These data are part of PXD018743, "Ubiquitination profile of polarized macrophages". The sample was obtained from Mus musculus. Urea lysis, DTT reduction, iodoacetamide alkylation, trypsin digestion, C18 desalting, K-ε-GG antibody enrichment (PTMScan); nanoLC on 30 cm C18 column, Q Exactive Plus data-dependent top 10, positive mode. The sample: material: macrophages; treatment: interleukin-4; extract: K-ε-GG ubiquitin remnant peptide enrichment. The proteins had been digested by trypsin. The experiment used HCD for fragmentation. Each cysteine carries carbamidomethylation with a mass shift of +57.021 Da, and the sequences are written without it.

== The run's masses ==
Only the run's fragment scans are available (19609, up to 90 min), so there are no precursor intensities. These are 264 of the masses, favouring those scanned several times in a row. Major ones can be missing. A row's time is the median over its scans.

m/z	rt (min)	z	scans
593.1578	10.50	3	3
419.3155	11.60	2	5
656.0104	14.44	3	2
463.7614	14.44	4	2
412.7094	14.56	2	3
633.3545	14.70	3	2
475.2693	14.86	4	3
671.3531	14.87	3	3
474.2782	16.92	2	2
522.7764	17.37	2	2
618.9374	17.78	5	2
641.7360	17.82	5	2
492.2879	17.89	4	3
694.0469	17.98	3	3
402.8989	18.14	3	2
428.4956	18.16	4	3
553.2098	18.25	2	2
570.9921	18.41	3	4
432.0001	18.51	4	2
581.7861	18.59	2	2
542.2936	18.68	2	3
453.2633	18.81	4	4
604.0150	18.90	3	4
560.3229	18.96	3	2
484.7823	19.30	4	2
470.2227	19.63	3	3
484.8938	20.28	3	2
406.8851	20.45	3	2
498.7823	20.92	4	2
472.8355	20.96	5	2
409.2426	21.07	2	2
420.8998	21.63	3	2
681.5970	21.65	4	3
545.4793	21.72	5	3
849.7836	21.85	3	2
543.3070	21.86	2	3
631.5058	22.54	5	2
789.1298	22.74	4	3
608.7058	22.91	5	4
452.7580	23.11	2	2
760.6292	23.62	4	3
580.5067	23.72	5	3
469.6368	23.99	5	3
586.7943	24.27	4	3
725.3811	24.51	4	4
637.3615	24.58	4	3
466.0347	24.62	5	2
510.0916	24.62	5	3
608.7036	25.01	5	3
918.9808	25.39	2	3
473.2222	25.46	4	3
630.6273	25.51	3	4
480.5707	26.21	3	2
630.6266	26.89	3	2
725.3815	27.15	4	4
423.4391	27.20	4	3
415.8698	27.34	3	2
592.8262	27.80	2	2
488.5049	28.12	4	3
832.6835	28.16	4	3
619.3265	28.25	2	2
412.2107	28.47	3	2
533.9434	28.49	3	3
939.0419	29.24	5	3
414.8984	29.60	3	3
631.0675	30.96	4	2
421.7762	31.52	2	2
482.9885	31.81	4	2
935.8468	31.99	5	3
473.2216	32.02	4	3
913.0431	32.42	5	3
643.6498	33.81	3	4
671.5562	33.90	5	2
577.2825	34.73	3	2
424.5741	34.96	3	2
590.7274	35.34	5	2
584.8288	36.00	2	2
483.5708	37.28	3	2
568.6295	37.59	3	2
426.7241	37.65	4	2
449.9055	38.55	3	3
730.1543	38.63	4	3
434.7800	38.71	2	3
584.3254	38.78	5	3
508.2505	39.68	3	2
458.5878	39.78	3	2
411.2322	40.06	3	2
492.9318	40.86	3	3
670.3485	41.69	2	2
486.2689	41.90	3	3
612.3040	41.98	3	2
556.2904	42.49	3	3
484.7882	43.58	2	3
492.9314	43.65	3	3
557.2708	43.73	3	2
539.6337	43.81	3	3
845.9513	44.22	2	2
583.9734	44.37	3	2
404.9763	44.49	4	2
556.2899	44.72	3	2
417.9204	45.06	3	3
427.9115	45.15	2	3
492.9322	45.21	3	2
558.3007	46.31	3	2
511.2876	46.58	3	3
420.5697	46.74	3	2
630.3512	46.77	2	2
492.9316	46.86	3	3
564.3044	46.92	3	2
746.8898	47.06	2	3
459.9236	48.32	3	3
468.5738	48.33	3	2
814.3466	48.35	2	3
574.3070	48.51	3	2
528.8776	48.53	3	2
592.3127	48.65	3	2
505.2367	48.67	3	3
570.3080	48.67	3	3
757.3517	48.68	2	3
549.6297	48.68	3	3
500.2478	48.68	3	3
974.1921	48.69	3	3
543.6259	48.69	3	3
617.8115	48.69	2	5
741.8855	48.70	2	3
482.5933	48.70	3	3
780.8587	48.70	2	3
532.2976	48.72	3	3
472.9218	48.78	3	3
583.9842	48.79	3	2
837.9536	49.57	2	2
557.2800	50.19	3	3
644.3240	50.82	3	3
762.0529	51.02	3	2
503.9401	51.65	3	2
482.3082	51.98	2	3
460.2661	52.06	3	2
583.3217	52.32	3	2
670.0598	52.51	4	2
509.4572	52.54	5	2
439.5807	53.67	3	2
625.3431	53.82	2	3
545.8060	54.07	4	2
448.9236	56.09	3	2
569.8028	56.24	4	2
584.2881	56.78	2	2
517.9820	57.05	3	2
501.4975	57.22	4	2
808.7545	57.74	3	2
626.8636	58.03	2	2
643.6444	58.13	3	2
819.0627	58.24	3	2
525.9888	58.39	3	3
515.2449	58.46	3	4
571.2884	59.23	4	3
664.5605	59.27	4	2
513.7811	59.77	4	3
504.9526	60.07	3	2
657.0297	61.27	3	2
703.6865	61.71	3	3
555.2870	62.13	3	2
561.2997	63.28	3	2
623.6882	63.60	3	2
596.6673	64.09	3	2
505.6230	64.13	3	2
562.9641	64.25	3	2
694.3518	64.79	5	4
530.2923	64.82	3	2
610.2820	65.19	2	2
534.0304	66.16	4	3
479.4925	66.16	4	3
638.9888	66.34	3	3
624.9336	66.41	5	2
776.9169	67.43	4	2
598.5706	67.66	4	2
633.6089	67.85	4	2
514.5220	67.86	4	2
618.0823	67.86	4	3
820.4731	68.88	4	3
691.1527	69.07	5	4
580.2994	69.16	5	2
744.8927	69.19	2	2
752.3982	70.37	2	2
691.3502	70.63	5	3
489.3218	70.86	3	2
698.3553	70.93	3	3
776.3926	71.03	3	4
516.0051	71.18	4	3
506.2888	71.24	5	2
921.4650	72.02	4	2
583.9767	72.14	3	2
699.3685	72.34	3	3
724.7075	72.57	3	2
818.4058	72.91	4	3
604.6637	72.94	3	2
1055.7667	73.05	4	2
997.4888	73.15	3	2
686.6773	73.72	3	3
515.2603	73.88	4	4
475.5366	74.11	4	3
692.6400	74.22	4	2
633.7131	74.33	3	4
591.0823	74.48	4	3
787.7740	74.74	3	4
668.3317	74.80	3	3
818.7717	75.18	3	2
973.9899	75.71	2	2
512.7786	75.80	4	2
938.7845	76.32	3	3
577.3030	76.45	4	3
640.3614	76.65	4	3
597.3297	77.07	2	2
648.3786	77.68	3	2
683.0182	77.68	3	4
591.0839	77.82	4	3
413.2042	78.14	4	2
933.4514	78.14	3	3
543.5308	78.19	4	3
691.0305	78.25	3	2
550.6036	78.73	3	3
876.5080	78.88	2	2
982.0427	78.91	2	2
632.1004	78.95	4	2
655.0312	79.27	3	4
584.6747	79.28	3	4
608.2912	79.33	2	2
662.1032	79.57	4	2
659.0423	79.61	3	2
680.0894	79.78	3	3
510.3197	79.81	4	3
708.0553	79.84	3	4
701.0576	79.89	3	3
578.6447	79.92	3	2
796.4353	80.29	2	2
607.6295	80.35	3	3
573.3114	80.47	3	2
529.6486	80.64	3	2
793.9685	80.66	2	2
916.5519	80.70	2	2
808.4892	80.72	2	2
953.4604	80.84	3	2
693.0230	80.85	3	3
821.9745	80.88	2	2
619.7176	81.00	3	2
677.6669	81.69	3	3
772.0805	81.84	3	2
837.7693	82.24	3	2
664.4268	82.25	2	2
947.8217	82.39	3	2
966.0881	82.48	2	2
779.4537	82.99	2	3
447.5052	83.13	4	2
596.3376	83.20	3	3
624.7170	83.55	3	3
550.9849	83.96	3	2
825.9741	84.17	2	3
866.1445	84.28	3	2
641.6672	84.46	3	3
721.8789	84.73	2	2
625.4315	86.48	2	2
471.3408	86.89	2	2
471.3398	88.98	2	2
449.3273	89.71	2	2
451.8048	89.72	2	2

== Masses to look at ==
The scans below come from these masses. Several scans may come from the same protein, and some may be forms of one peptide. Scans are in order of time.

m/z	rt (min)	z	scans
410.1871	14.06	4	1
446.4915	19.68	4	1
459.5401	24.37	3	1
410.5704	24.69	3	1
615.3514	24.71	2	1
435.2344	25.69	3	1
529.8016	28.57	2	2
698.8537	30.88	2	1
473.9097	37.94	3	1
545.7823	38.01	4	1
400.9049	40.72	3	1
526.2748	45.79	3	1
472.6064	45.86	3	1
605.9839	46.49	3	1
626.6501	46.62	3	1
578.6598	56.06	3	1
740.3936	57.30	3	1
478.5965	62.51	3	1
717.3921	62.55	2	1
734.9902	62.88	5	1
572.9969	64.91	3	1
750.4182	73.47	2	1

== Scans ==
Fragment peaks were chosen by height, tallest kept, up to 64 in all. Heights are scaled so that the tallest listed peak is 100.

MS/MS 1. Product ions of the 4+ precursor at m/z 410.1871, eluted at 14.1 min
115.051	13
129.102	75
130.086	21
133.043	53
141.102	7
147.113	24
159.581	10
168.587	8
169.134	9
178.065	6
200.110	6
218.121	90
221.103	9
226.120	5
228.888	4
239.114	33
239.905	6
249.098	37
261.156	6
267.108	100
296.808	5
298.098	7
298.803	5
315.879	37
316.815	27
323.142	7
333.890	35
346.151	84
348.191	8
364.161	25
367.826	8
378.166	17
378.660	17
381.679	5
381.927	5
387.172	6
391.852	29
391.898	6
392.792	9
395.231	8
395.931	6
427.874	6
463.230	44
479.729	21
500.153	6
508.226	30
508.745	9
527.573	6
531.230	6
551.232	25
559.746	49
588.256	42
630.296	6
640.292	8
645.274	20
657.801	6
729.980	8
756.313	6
Ions assigned:
129.102 y1-H2O
130.086 y1-NH3
133.043 imm(C(cam))
147.113 y1
239.114 a2
249.098 b2-H2O
261.156 y2
267.108 b2
298.098 int HC
323.142 y5++
346.151 b3-H2O
348.191 y3
364.161 b3
378.166 y6-H2O++
378.660 y6-NH3++
387.172 y6++
463.230 b4
588.256 y8++
645.274 y5
756.313 y6-NH3
Suggested sequence: HEPVCK(gg)QHCSNK
Probability: 0.99
Alternative assignments: none found
From: Meiosis regulator and mRNA stability factor 1 (Marf1, Q8BJ34)

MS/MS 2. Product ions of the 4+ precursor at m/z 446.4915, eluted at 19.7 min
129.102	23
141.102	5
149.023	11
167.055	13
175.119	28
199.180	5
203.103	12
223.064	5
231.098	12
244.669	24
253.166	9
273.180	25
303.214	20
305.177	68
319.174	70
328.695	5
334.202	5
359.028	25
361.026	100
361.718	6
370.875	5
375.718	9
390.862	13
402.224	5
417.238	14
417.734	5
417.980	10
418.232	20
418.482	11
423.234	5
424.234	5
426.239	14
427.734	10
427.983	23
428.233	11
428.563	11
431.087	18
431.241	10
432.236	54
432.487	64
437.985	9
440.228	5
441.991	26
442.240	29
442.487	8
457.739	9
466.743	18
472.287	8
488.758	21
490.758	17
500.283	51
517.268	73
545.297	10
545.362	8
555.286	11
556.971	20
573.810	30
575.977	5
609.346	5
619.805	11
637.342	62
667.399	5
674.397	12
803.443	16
Ions assigned:
175.119 y1
203.103 int TE-CO
231.098 int TE
253.166 b2-NH3
273.180 y3++
303.214 y2
319.174 b5++
328.695 y4-H2O++
375.718 b6++
402.224 y5++
417.238 b7-H2O++
426.239 b7++
428.563 y9+++
441.991 prec-H2O++++
442.240 prec-NH3++++
457.739 y6-H2O++
466.743 y6++
472.287 a4
490.758 b8++
500.283 b4
517.268 y7++
555.286 b9++
573.810 y8++
609.346 a5
619.805 b10++
637.342 b5
674.397 y4
803.443 y5
Suggested sequence: IRTEHLTEEEK(gg)KR
Probability: 0.95
Alternative assignments: none found
From: Ankyrin repeat domain-containing protein 13A (Ankrd13a, Q80UP5)

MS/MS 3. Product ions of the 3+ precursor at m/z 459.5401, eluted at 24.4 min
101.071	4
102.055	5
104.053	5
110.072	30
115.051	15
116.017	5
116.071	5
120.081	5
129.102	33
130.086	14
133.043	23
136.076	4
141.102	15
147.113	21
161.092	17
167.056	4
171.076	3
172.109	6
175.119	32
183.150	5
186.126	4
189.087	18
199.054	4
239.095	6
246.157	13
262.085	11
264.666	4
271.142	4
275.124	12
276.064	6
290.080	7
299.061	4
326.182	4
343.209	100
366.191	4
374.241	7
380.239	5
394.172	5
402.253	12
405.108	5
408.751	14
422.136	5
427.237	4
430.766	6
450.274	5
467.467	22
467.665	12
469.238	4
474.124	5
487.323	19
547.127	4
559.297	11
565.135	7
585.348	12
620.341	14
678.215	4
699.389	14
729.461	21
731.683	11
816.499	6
Ions assigned:
102.055 imm(E)
133.043 a1
172.109 y3++
175.119 y1
246.157 y2
262.085 a2
290.080 b2
326.182 y3-NH3
343.209 y3
405.108 b3
547.127 b4-H2O
565.135 b4
585.348 y4
678.215 b5
699.389 y5
Suggested sequence: CEDCLNK(gg)PAR
Probability: 0.99
Alternative assignments: none found
From: Meiosis regulator and mRNA stability factor 1 (Marf1, Q8BJ34)

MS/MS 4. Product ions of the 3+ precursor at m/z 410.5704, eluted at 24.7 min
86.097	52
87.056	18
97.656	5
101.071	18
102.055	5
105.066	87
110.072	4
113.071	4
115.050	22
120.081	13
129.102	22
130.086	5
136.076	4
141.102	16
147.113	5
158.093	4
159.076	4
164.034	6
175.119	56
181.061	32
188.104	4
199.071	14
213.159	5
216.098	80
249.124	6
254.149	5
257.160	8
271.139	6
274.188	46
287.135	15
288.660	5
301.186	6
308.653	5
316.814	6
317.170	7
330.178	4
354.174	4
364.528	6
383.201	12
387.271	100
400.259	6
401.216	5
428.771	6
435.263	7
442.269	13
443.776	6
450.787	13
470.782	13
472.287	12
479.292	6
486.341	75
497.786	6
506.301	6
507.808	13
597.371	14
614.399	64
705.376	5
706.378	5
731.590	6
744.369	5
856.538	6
Ions assigned:
86.097 imm(L/I)
101.071 imm(Q)
158.093 y1-NH3
159.076 int AS
175.119 y1
188.104 a2
199.071 b2-NH3
213.159 int VI
216.098 b2
257.160 y2-NH3
274.188 y2
287.135 b3
308.653 b5++
330.178 int SK(gg)
383.201 int ASK(gg)-H2O
387.271 y3
401.216 int ASK(gg)
428.771 y6++
472.287 y7++
486.341 y4
507.808 y8++
597.371 y5-NH3
614.399 y5
744.369 b6
856.538 y6
Suggested sequence: SQASK(gg)QVIVR
Probability: 0.99
Alternative assignments: none found
From: Meiosis regulator and mRNA stability factor 1 (Marf1, Q8BJ34)

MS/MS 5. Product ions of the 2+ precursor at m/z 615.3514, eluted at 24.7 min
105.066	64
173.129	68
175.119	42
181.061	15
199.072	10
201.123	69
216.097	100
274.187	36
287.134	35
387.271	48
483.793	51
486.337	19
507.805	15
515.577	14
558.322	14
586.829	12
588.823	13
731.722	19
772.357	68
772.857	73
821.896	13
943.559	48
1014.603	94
Same neutral mass as scan 4, in a different charge state and at about the same time. Shared peaks include scan 4's b2, b3, y1, y2, y3, y4 and y8++.
Ions assigned:
175.119 y1
199.072 b2-NH3
216.097 b2
274.187 y2
287.134 b3
387.271 y3
486.337 y4
507.805 y8++
943.559 y7
1014.603 y8
Suggested sequence: SQASK(gg)QVIVR
Probability: 0.99
Alternative assignments: none found
From: Meiosis regulator and mRNA stability factor 1 (Marf1, Q8BJ34)

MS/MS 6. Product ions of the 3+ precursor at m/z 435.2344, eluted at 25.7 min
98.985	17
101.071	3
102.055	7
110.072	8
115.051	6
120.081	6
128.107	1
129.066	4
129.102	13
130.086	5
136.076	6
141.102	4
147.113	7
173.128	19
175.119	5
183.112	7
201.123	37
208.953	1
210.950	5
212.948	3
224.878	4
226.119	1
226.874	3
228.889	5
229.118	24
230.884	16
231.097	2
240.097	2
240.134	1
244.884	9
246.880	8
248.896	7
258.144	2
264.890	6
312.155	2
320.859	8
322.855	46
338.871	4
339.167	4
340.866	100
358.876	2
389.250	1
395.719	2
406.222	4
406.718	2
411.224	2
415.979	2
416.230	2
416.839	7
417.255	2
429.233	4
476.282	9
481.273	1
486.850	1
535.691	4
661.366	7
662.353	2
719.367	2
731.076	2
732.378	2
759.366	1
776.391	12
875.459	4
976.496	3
Ions assigned: nothing assigned
Suggested sequence: none found

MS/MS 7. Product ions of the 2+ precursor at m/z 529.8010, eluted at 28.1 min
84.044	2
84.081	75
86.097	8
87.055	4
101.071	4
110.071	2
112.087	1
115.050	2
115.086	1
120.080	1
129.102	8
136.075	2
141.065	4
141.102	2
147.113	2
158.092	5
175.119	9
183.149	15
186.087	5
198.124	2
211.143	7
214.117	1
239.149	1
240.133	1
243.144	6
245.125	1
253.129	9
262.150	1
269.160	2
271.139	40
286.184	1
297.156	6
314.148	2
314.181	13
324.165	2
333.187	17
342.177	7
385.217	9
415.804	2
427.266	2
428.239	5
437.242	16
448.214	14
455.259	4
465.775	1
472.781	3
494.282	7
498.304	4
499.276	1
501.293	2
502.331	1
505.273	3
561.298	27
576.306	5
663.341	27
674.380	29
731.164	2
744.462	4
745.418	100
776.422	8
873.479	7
Ions assigned:
86.097 imm(L/I)
112.087 imm(R-NH3)
158.092 y1-NH3
175.119 y1
245.125 y2-NH3
262.150 y2
286.184 a2
297.156 b2-NH3
314.181 b2
333.187 y3
385.217 b3
427.266 int K(gg)AI
448.214 y4
494.282 y8++
498.304 b4
561.298 y5
674.380 y6
745.418 y7
Suggested sequence: AK(gg)AILDASR
Probability: 0.99
Alternative assignments: none found
From: Nucleolar protein 56 (Nop56, Q9D6Z1)

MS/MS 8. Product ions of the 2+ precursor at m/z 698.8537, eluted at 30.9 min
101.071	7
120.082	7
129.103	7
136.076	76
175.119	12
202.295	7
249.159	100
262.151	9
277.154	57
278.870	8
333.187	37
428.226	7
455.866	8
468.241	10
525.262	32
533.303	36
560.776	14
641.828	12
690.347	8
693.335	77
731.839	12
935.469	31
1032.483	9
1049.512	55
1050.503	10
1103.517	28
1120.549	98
Ions assigned:
136.076 imm(Y)
175.119 y1
249.159 a2
262.151 y2
277.154 b2
333.187 y3
428.226 int ANK(gg)
468.241 y7++
525.262 y8++
533.303 y5
560.776 y9++
690.347 prec-NH3++
693.335 y6
935.469 y7
1032.483 y8-NH3
1049.512 y8
1103.517 y9-NH3
1120.549 y9
Suggested sequence: YLANK(gg)CSIASR
Probability: 0.99
Alternative assignments: none found
From: Nucleolar protein 56 (Nop56, Q9D6Z1)

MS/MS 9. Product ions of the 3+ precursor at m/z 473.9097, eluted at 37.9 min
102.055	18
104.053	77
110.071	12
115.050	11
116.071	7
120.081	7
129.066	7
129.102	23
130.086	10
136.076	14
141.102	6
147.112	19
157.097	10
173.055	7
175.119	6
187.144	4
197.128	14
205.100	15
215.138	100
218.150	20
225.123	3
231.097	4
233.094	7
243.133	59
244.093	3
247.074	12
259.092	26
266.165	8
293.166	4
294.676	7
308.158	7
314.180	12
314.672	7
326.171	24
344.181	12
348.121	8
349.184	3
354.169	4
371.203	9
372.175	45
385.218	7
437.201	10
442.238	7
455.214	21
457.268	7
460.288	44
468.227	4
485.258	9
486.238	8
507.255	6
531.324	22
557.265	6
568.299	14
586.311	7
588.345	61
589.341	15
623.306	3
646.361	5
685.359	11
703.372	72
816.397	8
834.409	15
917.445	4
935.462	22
Ions assigned:
102.055 imm(E)
104.053 imm(M)
129.066 int GA
129.102 y1-H2O
130.086 y1-NH3
147.112 y1
173.055 int DG
205.100 int TM-CO
215.138 a2
218.150 y2
225.123 b2-H2O
231.097 int EE-CO
233.094 int TM
243.133 b2
244.093 int DGA
247.074 int MD
259.092 int EE
266.165 y4++
294.676 y5++
314.180 int AK(gg)
344.181 a3
348.121 int TMD
354.169 b3-H2O
371.203 int GAK(gg)
372.175 b3
385.218 int AK(gg)A
442.238 int GAK(gg)A
457.268 a4
460.288 y3
468.227 y8++
485.258 b4
531.324 y4
568.299 b5-H2O
586.311 b5
588.345 y5
685.359 y6-H2O
703.372 y6
816.397 y7-H2O
834.409 y7
917.445 y8-H2O
935.462 y8
Suggested sequence: LEEITMDGAK(gg)AK
Probability: 0.99
Alternative assignments: none found
From: Nucleolar protein 56 (Nop56, Q9D6Z1)

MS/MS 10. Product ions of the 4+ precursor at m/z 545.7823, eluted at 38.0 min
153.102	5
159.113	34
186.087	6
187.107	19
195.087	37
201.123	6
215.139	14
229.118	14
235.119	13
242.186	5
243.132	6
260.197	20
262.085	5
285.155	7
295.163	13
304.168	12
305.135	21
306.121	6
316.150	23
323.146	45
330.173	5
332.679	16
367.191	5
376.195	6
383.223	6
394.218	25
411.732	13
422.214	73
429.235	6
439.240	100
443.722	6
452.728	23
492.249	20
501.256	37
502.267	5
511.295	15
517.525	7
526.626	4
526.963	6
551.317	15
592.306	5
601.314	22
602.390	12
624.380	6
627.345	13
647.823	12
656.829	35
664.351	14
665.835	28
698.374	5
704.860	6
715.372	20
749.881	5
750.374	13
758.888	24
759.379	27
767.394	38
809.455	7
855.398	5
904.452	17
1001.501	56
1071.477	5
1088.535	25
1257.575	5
Ions assigned:
159.113 int SV-CO
186.087 int GQ
187.107 int SV
195.087 b2
201.123 int LS
215.139 int EL-CO
229.118 int VE
235.119 int PH
242.186 y2-H2O
243.132 int EL
260.197 y2
285.155 int GQV
305.135 b3-H2O
306.121 b3-NH3
316.150 int SVE
323.146 b3
332.679 b5++
367.191 b6-H2O++
376.195 b6++
394.218 a4
422.214 b4
429.235 int SVEL
443.722 y7-H2O++
452.728 y7++
492.249 y8-H2O++
501.256 y8++
551.317 y4
592.306 y10-H2O++
601.314 y10++
656.829 y11-H2O++
664.351 b5
665.835 y11++
715.372 y12++
749.881 y13-H2O++
758.888 y13++
767.394 y6
904.452 y7
1001.501 y8
1088.535 y9
Suggested sequence: HGQVK(gg)SVELSPHTDYQLK
Probability: 0.99
Alternative assignments: none found
From: Meiosis regulator and mRNA stability factor 1 (Marf1, Q8BJ34)

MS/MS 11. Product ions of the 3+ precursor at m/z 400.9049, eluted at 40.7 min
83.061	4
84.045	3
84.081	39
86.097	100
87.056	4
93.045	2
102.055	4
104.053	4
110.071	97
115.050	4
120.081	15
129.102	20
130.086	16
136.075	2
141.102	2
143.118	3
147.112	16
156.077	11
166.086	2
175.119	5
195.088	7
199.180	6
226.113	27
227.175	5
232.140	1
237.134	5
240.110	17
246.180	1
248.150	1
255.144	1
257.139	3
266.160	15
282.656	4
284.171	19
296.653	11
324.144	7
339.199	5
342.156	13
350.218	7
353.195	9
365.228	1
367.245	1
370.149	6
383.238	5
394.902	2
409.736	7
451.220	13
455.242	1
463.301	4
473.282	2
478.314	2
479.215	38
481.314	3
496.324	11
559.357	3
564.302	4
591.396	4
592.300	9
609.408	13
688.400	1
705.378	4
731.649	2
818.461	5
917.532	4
Ions assigned:
84.081 imm(K-NH3)
86.097 imm(L/I)
110.071 imm(H)
120.081 imm(F)
129.102 y1-H2O
130.086 y1-NH3
147.112 y1
195.088 b2
199.180 int II-CO
227.175 int II
237.134 int VH
240.110 b4++
266.160 y2-H2O
284.171 y2
296.653 b5++
324.144 b3-H2O
342.156 b3
350.218 int LVH
353.195 b6++
365.228 y3-H2O
383.238 y3
394.902 prec-H2O+++
409.736 b7++
451.220 a4
455.242 int GFHI
463.301 int ILVH
478.314 y4-H2O
479.215 b4
496.324 y4
564.302 a5
592.300 b5
609.408 y5
705.378 b6
818.461 b7
917.532 b8
Suggested sequence: HGFHIILVHK
Probability: 0.99
Alternative assignments: none found
From: Meiosis regulator and mRNA stability factor 1 (Marf1, Q8BJ34)

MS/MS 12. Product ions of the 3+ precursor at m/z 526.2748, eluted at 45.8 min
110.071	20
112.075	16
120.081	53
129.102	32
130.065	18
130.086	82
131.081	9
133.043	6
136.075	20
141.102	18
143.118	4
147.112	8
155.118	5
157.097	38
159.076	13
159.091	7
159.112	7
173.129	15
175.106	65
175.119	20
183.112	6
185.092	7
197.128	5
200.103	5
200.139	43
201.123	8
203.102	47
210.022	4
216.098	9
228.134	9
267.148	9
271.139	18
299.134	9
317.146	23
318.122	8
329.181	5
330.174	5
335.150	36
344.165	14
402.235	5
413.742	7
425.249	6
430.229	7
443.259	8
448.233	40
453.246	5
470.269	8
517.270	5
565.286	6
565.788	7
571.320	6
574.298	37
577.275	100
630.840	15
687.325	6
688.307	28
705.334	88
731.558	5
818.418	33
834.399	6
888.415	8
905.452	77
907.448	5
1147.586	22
Ions assigned:
133.043 imm(C(cam))
173.129 int SL-CO
175.106 a2
175.119 y1
183.112 int SL-H2O
185.092 b2-H2O
200.139 int NI-CO
201.123 int SL
203.102 b2
216.098 int TN
228.134 int NI
299.134 b3-H2O
317.146 b3
318.122 y2-NH3
329.181 int TNI
330.174 int K(gg)S
335.150 y2
344.165 y5-H2O++
402.235 a4
425.249 int IK(gg)S-H2O
430.229 b4
443.259 int IK(gg)S
448.233 y3
470.269 int NIK(gg)
565.788 y8-NH3++
571.320 int TNIK(gg)
574.298 y8++
577.275 y4
630.840 y9++
687.325 y5-H2O
688.307 y5-NH3
705.334 y5
818.418 y6
905.452 y7
1147.586 y8
Suggested sequence: TTNIK(gg)SLQELCR
Probability: 0.99
Alternative assignments: none found
From: Meiosis regulator and mRNA stability factor 1 (Marf1, Q8BJ34)

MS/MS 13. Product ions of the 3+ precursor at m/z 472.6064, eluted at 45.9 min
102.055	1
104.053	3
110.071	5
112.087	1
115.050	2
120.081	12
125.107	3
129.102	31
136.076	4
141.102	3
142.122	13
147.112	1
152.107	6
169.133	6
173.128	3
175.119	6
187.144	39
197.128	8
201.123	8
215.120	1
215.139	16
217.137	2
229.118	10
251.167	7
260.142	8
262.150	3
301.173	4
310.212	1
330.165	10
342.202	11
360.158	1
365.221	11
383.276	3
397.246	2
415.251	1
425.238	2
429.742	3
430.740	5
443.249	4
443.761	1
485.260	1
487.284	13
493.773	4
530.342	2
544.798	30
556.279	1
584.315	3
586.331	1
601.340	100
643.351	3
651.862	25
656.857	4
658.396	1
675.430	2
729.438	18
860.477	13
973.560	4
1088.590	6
Ions assigned:
104.053 imm(M)
112.087 imm(R-NH3)
175.119 y1
187.144 a2
197.128 b2-H2O
201.123 int LD-CO
215.139 b2
229.118 int LD
260.142 int MK
262.150 y2
301.173 y4++
310.212 b3-H2O
330.165 int TLD
342.202 int LDL
360.158 int DLM
365.221 y5++
415.251 a4
425.238 b4-H2O
430.740 y6++
443.249 b4
487.284 y7++
544.798 y8++
584.315 y4-NH3
601.340 y4
643.351 y10-NH3++
651.862 y10++
729.438 y5
860.477 y6
973.560 y7
1088.590 y8
Suggested sequence: LTLDLMKPK(gg)SR
Probability: 0.99
Alternative assignments: none found
From: Ankyrin repeat domain-containing protein 13A (Ankrd13a, Q80UP5)

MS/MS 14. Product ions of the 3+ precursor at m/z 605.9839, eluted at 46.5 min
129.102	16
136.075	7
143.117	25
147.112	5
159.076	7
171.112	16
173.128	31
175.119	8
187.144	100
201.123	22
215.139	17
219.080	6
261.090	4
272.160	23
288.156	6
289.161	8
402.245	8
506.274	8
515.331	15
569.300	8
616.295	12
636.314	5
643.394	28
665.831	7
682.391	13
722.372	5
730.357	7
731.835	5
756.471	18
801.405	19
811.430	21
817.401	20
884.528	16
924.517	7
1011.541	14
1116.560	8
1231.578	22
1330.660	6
Ions assigned:
143.117 a2
171.112 b2
175.119 y1
289.161 y2
402.245 y3
515.331 y4
643.394 y5
756.471 y6
884.528 y7
Suggested sequence: VADMESGK(gg)QIQLINR
Probability: 0.99
Alternative assignments: none found
From: Meiosis regulator and mRNA stability factor 1 (Marf1, Q8BJ34)

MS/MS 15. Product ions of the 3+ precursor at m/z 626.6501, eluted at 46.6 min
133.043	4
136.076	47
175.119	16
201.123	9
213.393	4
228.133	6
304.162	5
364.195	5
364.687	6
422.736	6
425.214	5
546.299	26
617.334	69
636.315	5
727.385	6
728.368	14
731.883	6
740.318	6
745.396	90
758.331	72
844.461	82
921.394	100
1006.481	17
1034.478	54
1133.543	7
Ions assigned:
136.076 imm(Y)
175.119 y1
228.133 int VQ
304.162 y2
364.195 y5-H2O++
364.687 y5-NH3++
422.736 y6++
546.299 y3
617.334 y4
727.385 y5-H2O
728.368 y5-NH3
740.318 b6-H2O
745.396 y5
758.331 b6
844.461 y6
921.394 b7
1006.481 a8
1034.478 b8
1133.543 b9
Suggested sequence: EREIDDYIVQAK(gg)ER
Probability: 0.99
Alternative assignments: none found
From: Receptor expression-enhancing protein 3 (Reep3, Q99KK1)

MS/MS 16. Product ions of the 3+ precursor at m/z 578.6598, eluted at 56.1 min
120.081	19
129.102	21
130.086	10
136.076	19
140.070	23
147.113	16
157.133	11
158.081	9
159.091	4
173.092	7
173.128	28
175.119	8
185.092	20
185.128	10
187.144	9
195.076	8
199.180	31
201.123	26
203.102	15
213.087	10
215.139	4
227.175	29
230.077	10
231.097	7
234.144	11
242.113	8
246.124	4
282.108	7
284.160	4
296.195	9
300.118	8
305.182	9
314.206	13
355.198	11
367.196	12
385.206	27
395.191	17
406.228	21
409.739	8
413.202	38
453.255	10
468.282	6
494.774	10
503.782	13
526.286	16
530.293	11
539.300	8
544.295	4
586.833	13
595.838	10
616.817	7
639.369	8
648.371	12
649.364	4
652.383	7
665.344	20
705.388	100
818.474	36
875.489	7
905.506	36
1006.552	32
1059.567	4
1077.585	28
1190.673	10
Ions assigned:
129.102 y1-H2O
130.086 y1-NH3
147.113 y1
157.133 int LA-CO
173.092 int AT
173.128 int SL-CO
185.128 int LA
199.180 int LL-CO
201.123 int SL
203.102 a2
213.087 b2-H2O
227.175 int LL
231.097 b2
234.144 y2
296.195 int SLL-H2O
300.118 b3-H2O
305.182 y3
314.206 int SLL
406.228 y4
409.739 y7++
413.202 b4-H2O
453.255 y8++
494.774 y9-H2O++
503.782 y9++
526.286 b5-H2O
530.293 y10-H2O++
539.300 y10++
544.295 b5
586.833 y11-H2O++
595.838 y11++
639.369 b6-H2O
648.371 y5
652.383 y12++
705.388 y6
818.474 y7
905.506 y8
1006.552 y9
1059.567 y10-H2O
1077.585 y10
1190.673 y11
Suggested sequence: ETSLLLATSLGK(gg)TASK
Probability: 0.99
Alternative assignments: none found
From: Meiosis regulator and mRNA stability factor 1 (Marf1, Q8BJ34)

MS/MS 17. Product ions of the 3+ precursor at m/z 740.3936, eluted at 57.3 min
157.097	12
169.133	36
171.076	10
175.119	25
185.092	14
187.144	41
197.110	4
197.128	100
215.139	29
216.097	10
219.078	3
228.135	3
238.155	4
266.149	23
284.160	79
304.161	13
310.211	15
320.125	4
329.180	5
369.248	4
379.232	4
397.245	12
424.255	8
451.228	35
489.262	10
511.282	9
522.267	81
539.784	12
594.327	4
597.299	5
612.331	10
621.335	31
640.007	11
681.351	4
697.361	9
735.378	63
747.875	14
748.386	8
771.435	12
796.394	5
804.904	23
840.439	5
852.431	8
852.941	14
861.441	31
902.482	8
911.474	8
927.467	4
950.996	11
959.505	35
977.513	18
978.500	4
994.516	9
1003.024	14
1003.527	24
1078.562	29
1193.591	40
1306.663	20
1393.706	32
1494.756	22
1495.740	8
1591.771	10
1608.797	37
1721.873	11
Ions assigned:
157.097 int SP-CO
175.119 y1
185.092 int SP
187.144 a2
197.128 b2-H2O
215.139 b2
216.097 int NT
228.135 int IN
284.160 b3-H2O
304.161 y2
310.211 int PVI
329.180 int INT
397.245 int SPVI
424.255 int PVIN
451.228 y3
489.262 y7++
522.267 y4
539.784 y8++
597.299 y9++
612.331 int PVINTS
621.335 y5
640.007 y16+++
697.361 y11++
735.378 y6
747.875 y12++
796.394 y13-NH3++
804.904 y13++
852.431 y14-H2O++
861.441 y14++
950.996 y16-NH3++
959.505 y16++
977.513 y7
994.516 y17-NH3++
1003.024 y17++
1003.527 y17++ 13C
1078.562 y8
1193.591 y9
1306.663 y10
1393.706 y11
1494.756 y12
1591.771 y13-NH3
1608.797 y13
1721.873 y14
Suggested sequence: LTSPVINTSLDTK(gg)NVAFER
Probability: 0.99
Alternative assignments: none found
From: Ankyrin repeat domain-containing protein 13A (Ankrd13a, Q80UP5)

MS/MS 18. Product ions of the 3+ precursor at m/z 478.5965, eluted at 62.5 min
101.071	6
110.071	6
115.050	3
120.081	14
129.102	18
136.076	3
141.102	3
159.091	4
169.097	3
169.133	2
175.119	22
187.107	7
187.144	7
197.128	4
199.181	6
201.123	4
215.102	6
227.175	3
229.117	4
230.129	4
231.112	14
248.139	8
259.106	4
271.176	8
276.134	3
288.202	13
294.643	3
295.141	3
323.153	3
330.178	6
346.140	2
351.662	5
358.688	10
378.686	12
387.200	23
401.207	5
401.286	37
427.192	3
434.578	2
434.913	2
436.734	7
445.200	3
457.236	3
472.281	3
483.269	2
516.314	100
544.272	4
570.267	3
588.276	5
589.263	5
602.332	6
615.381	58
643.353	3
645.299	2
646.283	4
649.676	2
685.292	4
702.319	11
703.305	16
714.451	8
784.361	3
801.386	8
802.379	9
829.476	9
Ions assigned:
101.071 a1
120.081 imm(F)
175.119 y1
187.107 int DV-CO
199.181 int LL-CO
201.123 int DL-CO
215.102 int DV
227.175 int LL
229.117 int DL
248.139 a2
259.106 b2-NH3
271.176 y2-NH3
276.134 b2
288.202 y2
294.643 b4-NH3++
330.178 int SK(gg)
346.140 b3-NH3
351.662 b5-H2O++
401.286 y3
427.192 int SK(gg)D-H2O
445.200 int SK(gg)D
457.236 int K(gg)DV
516.314 y4
544.272 int SK(gg)DV
588.276 b4-NH3
615.381 y5
702.319 b5-H2O
703.305 b5-NH3
714.451 y6
801.386 b6-H2O
802.379 b6-NH3
829.476 y7
Suggested sequence: QFSK(gg)DVVDLLR
Probability: 0.99
Alternative assignments: none found
From: Meiosis regulator and mRNA stability factor 1 (Marf1, Q8BJ34)

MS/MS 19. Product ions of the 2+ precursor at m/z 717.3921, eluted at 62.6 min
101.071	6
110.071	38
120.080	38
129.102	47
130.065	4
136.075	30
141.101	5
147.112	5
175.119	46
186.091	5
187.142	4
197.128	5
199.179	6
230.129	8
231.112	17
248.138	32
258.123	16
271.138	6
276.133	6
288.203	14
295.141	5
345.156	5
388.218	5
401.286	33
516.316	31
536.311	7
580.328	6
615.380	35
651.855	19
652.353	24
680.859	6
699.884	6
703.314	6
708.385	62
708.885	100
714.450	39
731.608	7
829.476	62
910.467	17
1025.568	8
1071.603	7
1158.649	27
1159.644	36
The same neutral mass as scan 18, in a different charge state and at about the same time. The peaks in common include scan 18's b2, y1, y2, y3, y4, y5, y6 and y7.
Ions assigned:
101.071 a1
120.080 imm(F)
175.119 y1
248.138 a2
258.123 b2-H2O
276.133 b2
288.203 y2
345.156 b3-H2O
401.286 y3
516.316 y4
536.311 y8++
615.380 y5
703.314 b5-NH3
708.385 prec-H2O++
708.885 prec-NH3++
714.450 y6
829.476 y7
1071.603 y8
1158.649 y9
1159.644 y9 13C
Suggested sequence: QFSK(gg)DVVDLLR
Probability: 0.99
Alternative assignments: none found
From: Meiosis regulator and mRNA stability factor 1 (Marf1, Q8BJ34)

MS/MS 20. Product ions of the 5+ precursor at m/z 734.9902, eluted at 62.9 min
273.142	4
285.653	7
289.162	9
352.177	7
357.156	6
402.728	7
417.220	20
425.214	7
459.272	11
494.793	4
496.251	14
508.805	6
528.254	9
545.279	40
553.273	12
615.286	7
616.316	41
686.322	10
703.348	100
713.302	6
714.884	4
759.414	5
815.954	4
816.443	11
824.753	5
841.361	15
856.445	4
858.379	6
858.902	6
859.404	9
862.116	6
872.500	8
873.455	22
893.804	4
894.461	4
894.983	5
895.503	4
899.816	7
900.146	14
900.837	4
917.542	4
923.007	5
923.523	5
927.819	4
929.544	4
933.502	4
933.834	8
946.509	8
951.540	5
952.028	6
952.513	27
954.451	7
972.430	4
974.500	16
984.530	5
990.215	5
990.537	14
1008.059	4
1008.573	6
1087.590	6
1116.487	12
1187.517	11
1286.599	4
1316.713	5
Ions assigned:
273.142 y4++
289.162 y2
352.177 y6++
357.156 b7++
417.220 y3
425.214 b4
496.251 b5
528.254 y4-NH3
545.279 y4
553.273 b6
616.316 y5
686.322 y6-NH3
703.348 y6
713.302 b7
841.361 b8
858.902 b15++
859.404 b15++ 13C
862.116 b22+++
873.455 y8
899.816 b23+++
900.146 b23+++ 13C
933.502 b24+++
933.834 b24+++ 13C
952.513 b25+++
954.451 b9
974.500 y9
1087.590 y10
Suggested sequence: HSSLAGCQIINYRTDAKQKWLLLTGISAQQNR
Probability: 0.99
Alternative assignments: none found
From: Clathrin heavy chain 1 (Cltc, Q68FD5)

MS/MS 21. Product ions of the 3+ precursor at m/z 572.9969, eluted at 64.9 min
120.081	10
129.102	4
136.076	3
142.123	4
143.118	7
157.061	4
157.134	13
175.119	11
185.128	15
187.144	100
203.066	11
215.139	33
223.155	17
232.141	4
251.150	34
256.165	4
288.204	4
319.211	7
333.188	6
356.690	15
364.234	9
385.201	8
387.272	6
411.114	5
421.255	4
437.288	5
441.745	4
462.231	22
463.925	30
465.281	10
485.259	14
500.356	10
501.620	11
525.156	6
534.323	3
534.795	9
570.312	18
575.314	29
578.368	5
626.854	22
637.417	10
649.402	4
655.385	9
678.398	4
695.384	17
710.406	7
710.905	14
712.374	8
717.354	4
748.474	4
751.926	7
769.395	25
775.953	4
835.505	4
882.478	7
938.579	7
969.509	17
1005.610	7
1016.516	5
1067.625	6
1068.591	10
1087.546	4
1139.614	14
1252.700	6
Ions assigned:
157.134 int LA-CO
175.119 y1
185.128 int LA
187.144 a2
215.139 b2
223.155 int LH-CO
251.150 int LH
333.188 y3
356.690 y6++
364.234 int LLH
385.201 y7++
421.255 int HLAV
437.288 a4
441.745 y8++
462.231 y4
463.925 y13+++
465.281 b4
485.259 y9++
501.620 y14+++
534.795 y10++
570.312 y11++
575.314 y5
578.368 b5
626.854 y12++
649.402 b6
695.384 y13++
712.374 y6
748.474 b7
751.926 y14++
769.395 y7
835.505 b8
882.478 y8
969.509 y9
1005.610 b10
1139.614 y11
1252.700 y12
Suggested sequence: TLLHLAVSLGHLESAR
Probability: 0.99
Alternative assignments: none found
From: Ankyrin repeat domain-containing protein 13A (Ankrd13a, Q80UP5)

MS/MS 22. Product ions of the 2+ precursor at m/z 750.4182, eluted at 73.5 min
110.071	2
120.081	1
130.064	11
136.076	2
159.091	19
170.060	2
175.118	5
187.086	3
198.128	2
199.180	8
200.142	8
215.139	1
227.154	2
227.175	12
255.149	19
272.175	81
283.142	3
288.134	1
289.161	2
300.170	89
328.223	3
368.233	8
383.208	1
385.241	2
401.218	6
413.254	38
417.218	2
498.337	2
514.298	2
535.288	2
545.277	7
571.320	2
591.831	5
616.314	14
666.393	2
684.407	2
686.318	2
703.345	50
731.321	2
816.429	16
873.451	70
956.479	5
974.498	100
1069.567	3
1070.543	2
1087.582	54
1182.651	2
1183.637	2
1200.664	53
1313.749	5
Compared with scan 20, this peptide measures about 2171.09 Da lighter. Shared peaks include that scan's y2, y3, y4, y5, y6, y8, y9 and y10.
Ions assigned:
159.091 imm(W)
175.118 y1
199.180 int LL-CO
215.139 int LT
227.175 int LL
272.175 a2
289.161 y2
300.170 b2
328.223 int LLT
385.241 int LLTG
413.254 b3
417.218 y3
535.288 y10-H2O++
545.277 y4
591.831 y11-H2O++
616.314 y5
666.393 b6-H2O
684.407 b6
686.318 y6-NH3
703.345 y6
816.429 y7
873.451 y8
956.479 y9-H2O
974.498 y9
1069.567 y10-H2O
1087.582 y10
1182.651 y11-H2O
1183.637 y11-NH3
1200.664 y11
1313.749 y12
Suggested sequence: WLLLTGISAQQNR
Probability: 0.99
Alternative assignments: none found
From: Clathrin heavy chain 1 (Cltc, Q68FD5)

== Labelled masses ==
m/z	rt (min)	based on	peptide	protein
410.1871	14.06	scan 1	HEPVCK(gg)QHCSNK	Marf1
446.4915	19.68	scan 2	IRTEHLTEEEK(gg)KR	Ankrd13a
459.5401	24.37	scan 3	CEDCLNK(gg)PAR	Marf1
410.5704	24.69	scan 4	SQASK(gg)QVIVR	Marf1
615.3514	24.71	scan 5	SQASK(gg)QVIVR	Marf1
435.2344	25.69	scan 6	not assigned	-
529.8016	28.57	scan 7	AK(gg)AILDASR	Nop56
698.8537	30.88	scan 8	YLANK(gg)CSIASR	Nop56
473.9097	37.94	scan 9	LEEITMDGAK(gg)AK	Nop56
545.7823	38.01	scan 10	HGQVK(gg)SVELSPHTDYQLK	Marf1
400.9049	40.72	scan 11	HGFHIILVHK	Marf1
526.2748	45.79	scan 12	TTNIK(gg)SLQELCR	Marf1
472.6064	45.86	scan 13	LTLDLMKPK(gg)SR	Ankrd13a
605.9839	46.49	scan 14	VADMESGK(gg)QIQLINR	Marf1
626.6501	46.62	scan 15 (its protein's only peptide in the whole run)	EREIDDYIVQAK(gg)ER	Reep3 (rests on one peptide)
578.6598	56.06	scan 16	ETSLLLATSLGK(gg)TASK	Marf1
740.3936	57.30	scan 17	LTSPVINTSLDTK(gg)NVAFER	Ankrd13a
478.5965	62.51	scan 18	QFSK(gg)DVVDLLR	Marf1
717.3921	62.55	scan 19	QFSK(gg)DVVDLLR	Marf1
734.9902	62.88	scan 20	HSSLAGCQIINYRTDAKQKWLLLTGISAQQNR	Cltc
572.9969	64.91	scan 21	TLLHLAVSLGHLESAR	Ankrd13a
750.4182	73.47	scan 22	WLLLTGISAQQNR	Cltc

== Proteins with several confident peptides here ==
- Scans 1, 3, 4, 5, 10, 11, 12, 14, 16, 18 and 19: 9 peptides of Meiosis regulator and mRNA stability factor 1 (Marf1, Q8BJ34). These scans cover residues 270-279, 318-333, 465-474, 643-654, 808-825, 962-973, 1179-1188, 1252-1262 and 1385-1399 of its 1730 residues.
- Scans 2, 13, 17 and 21: 4 peptides of Ankyrin repeat domain-containing protein 13A (Ankrd13a, Q80UP5). These scans cover residues 43-58, 211-221, 227-245 and 280-292 of its 588 residues.
- Scans 7, 8 and 9: 3 peptides of Nucleolar protein 56 (Nop56, Q9D6Z1). These scans cover residues 231-249 and 371-381 of its 580 residues.
- Scans 20 and 22: 2 peptides of Clathrin heavy chain 1 (Cltc, Q68FD5). These scans cover residues 145-176 of its 1675 residues.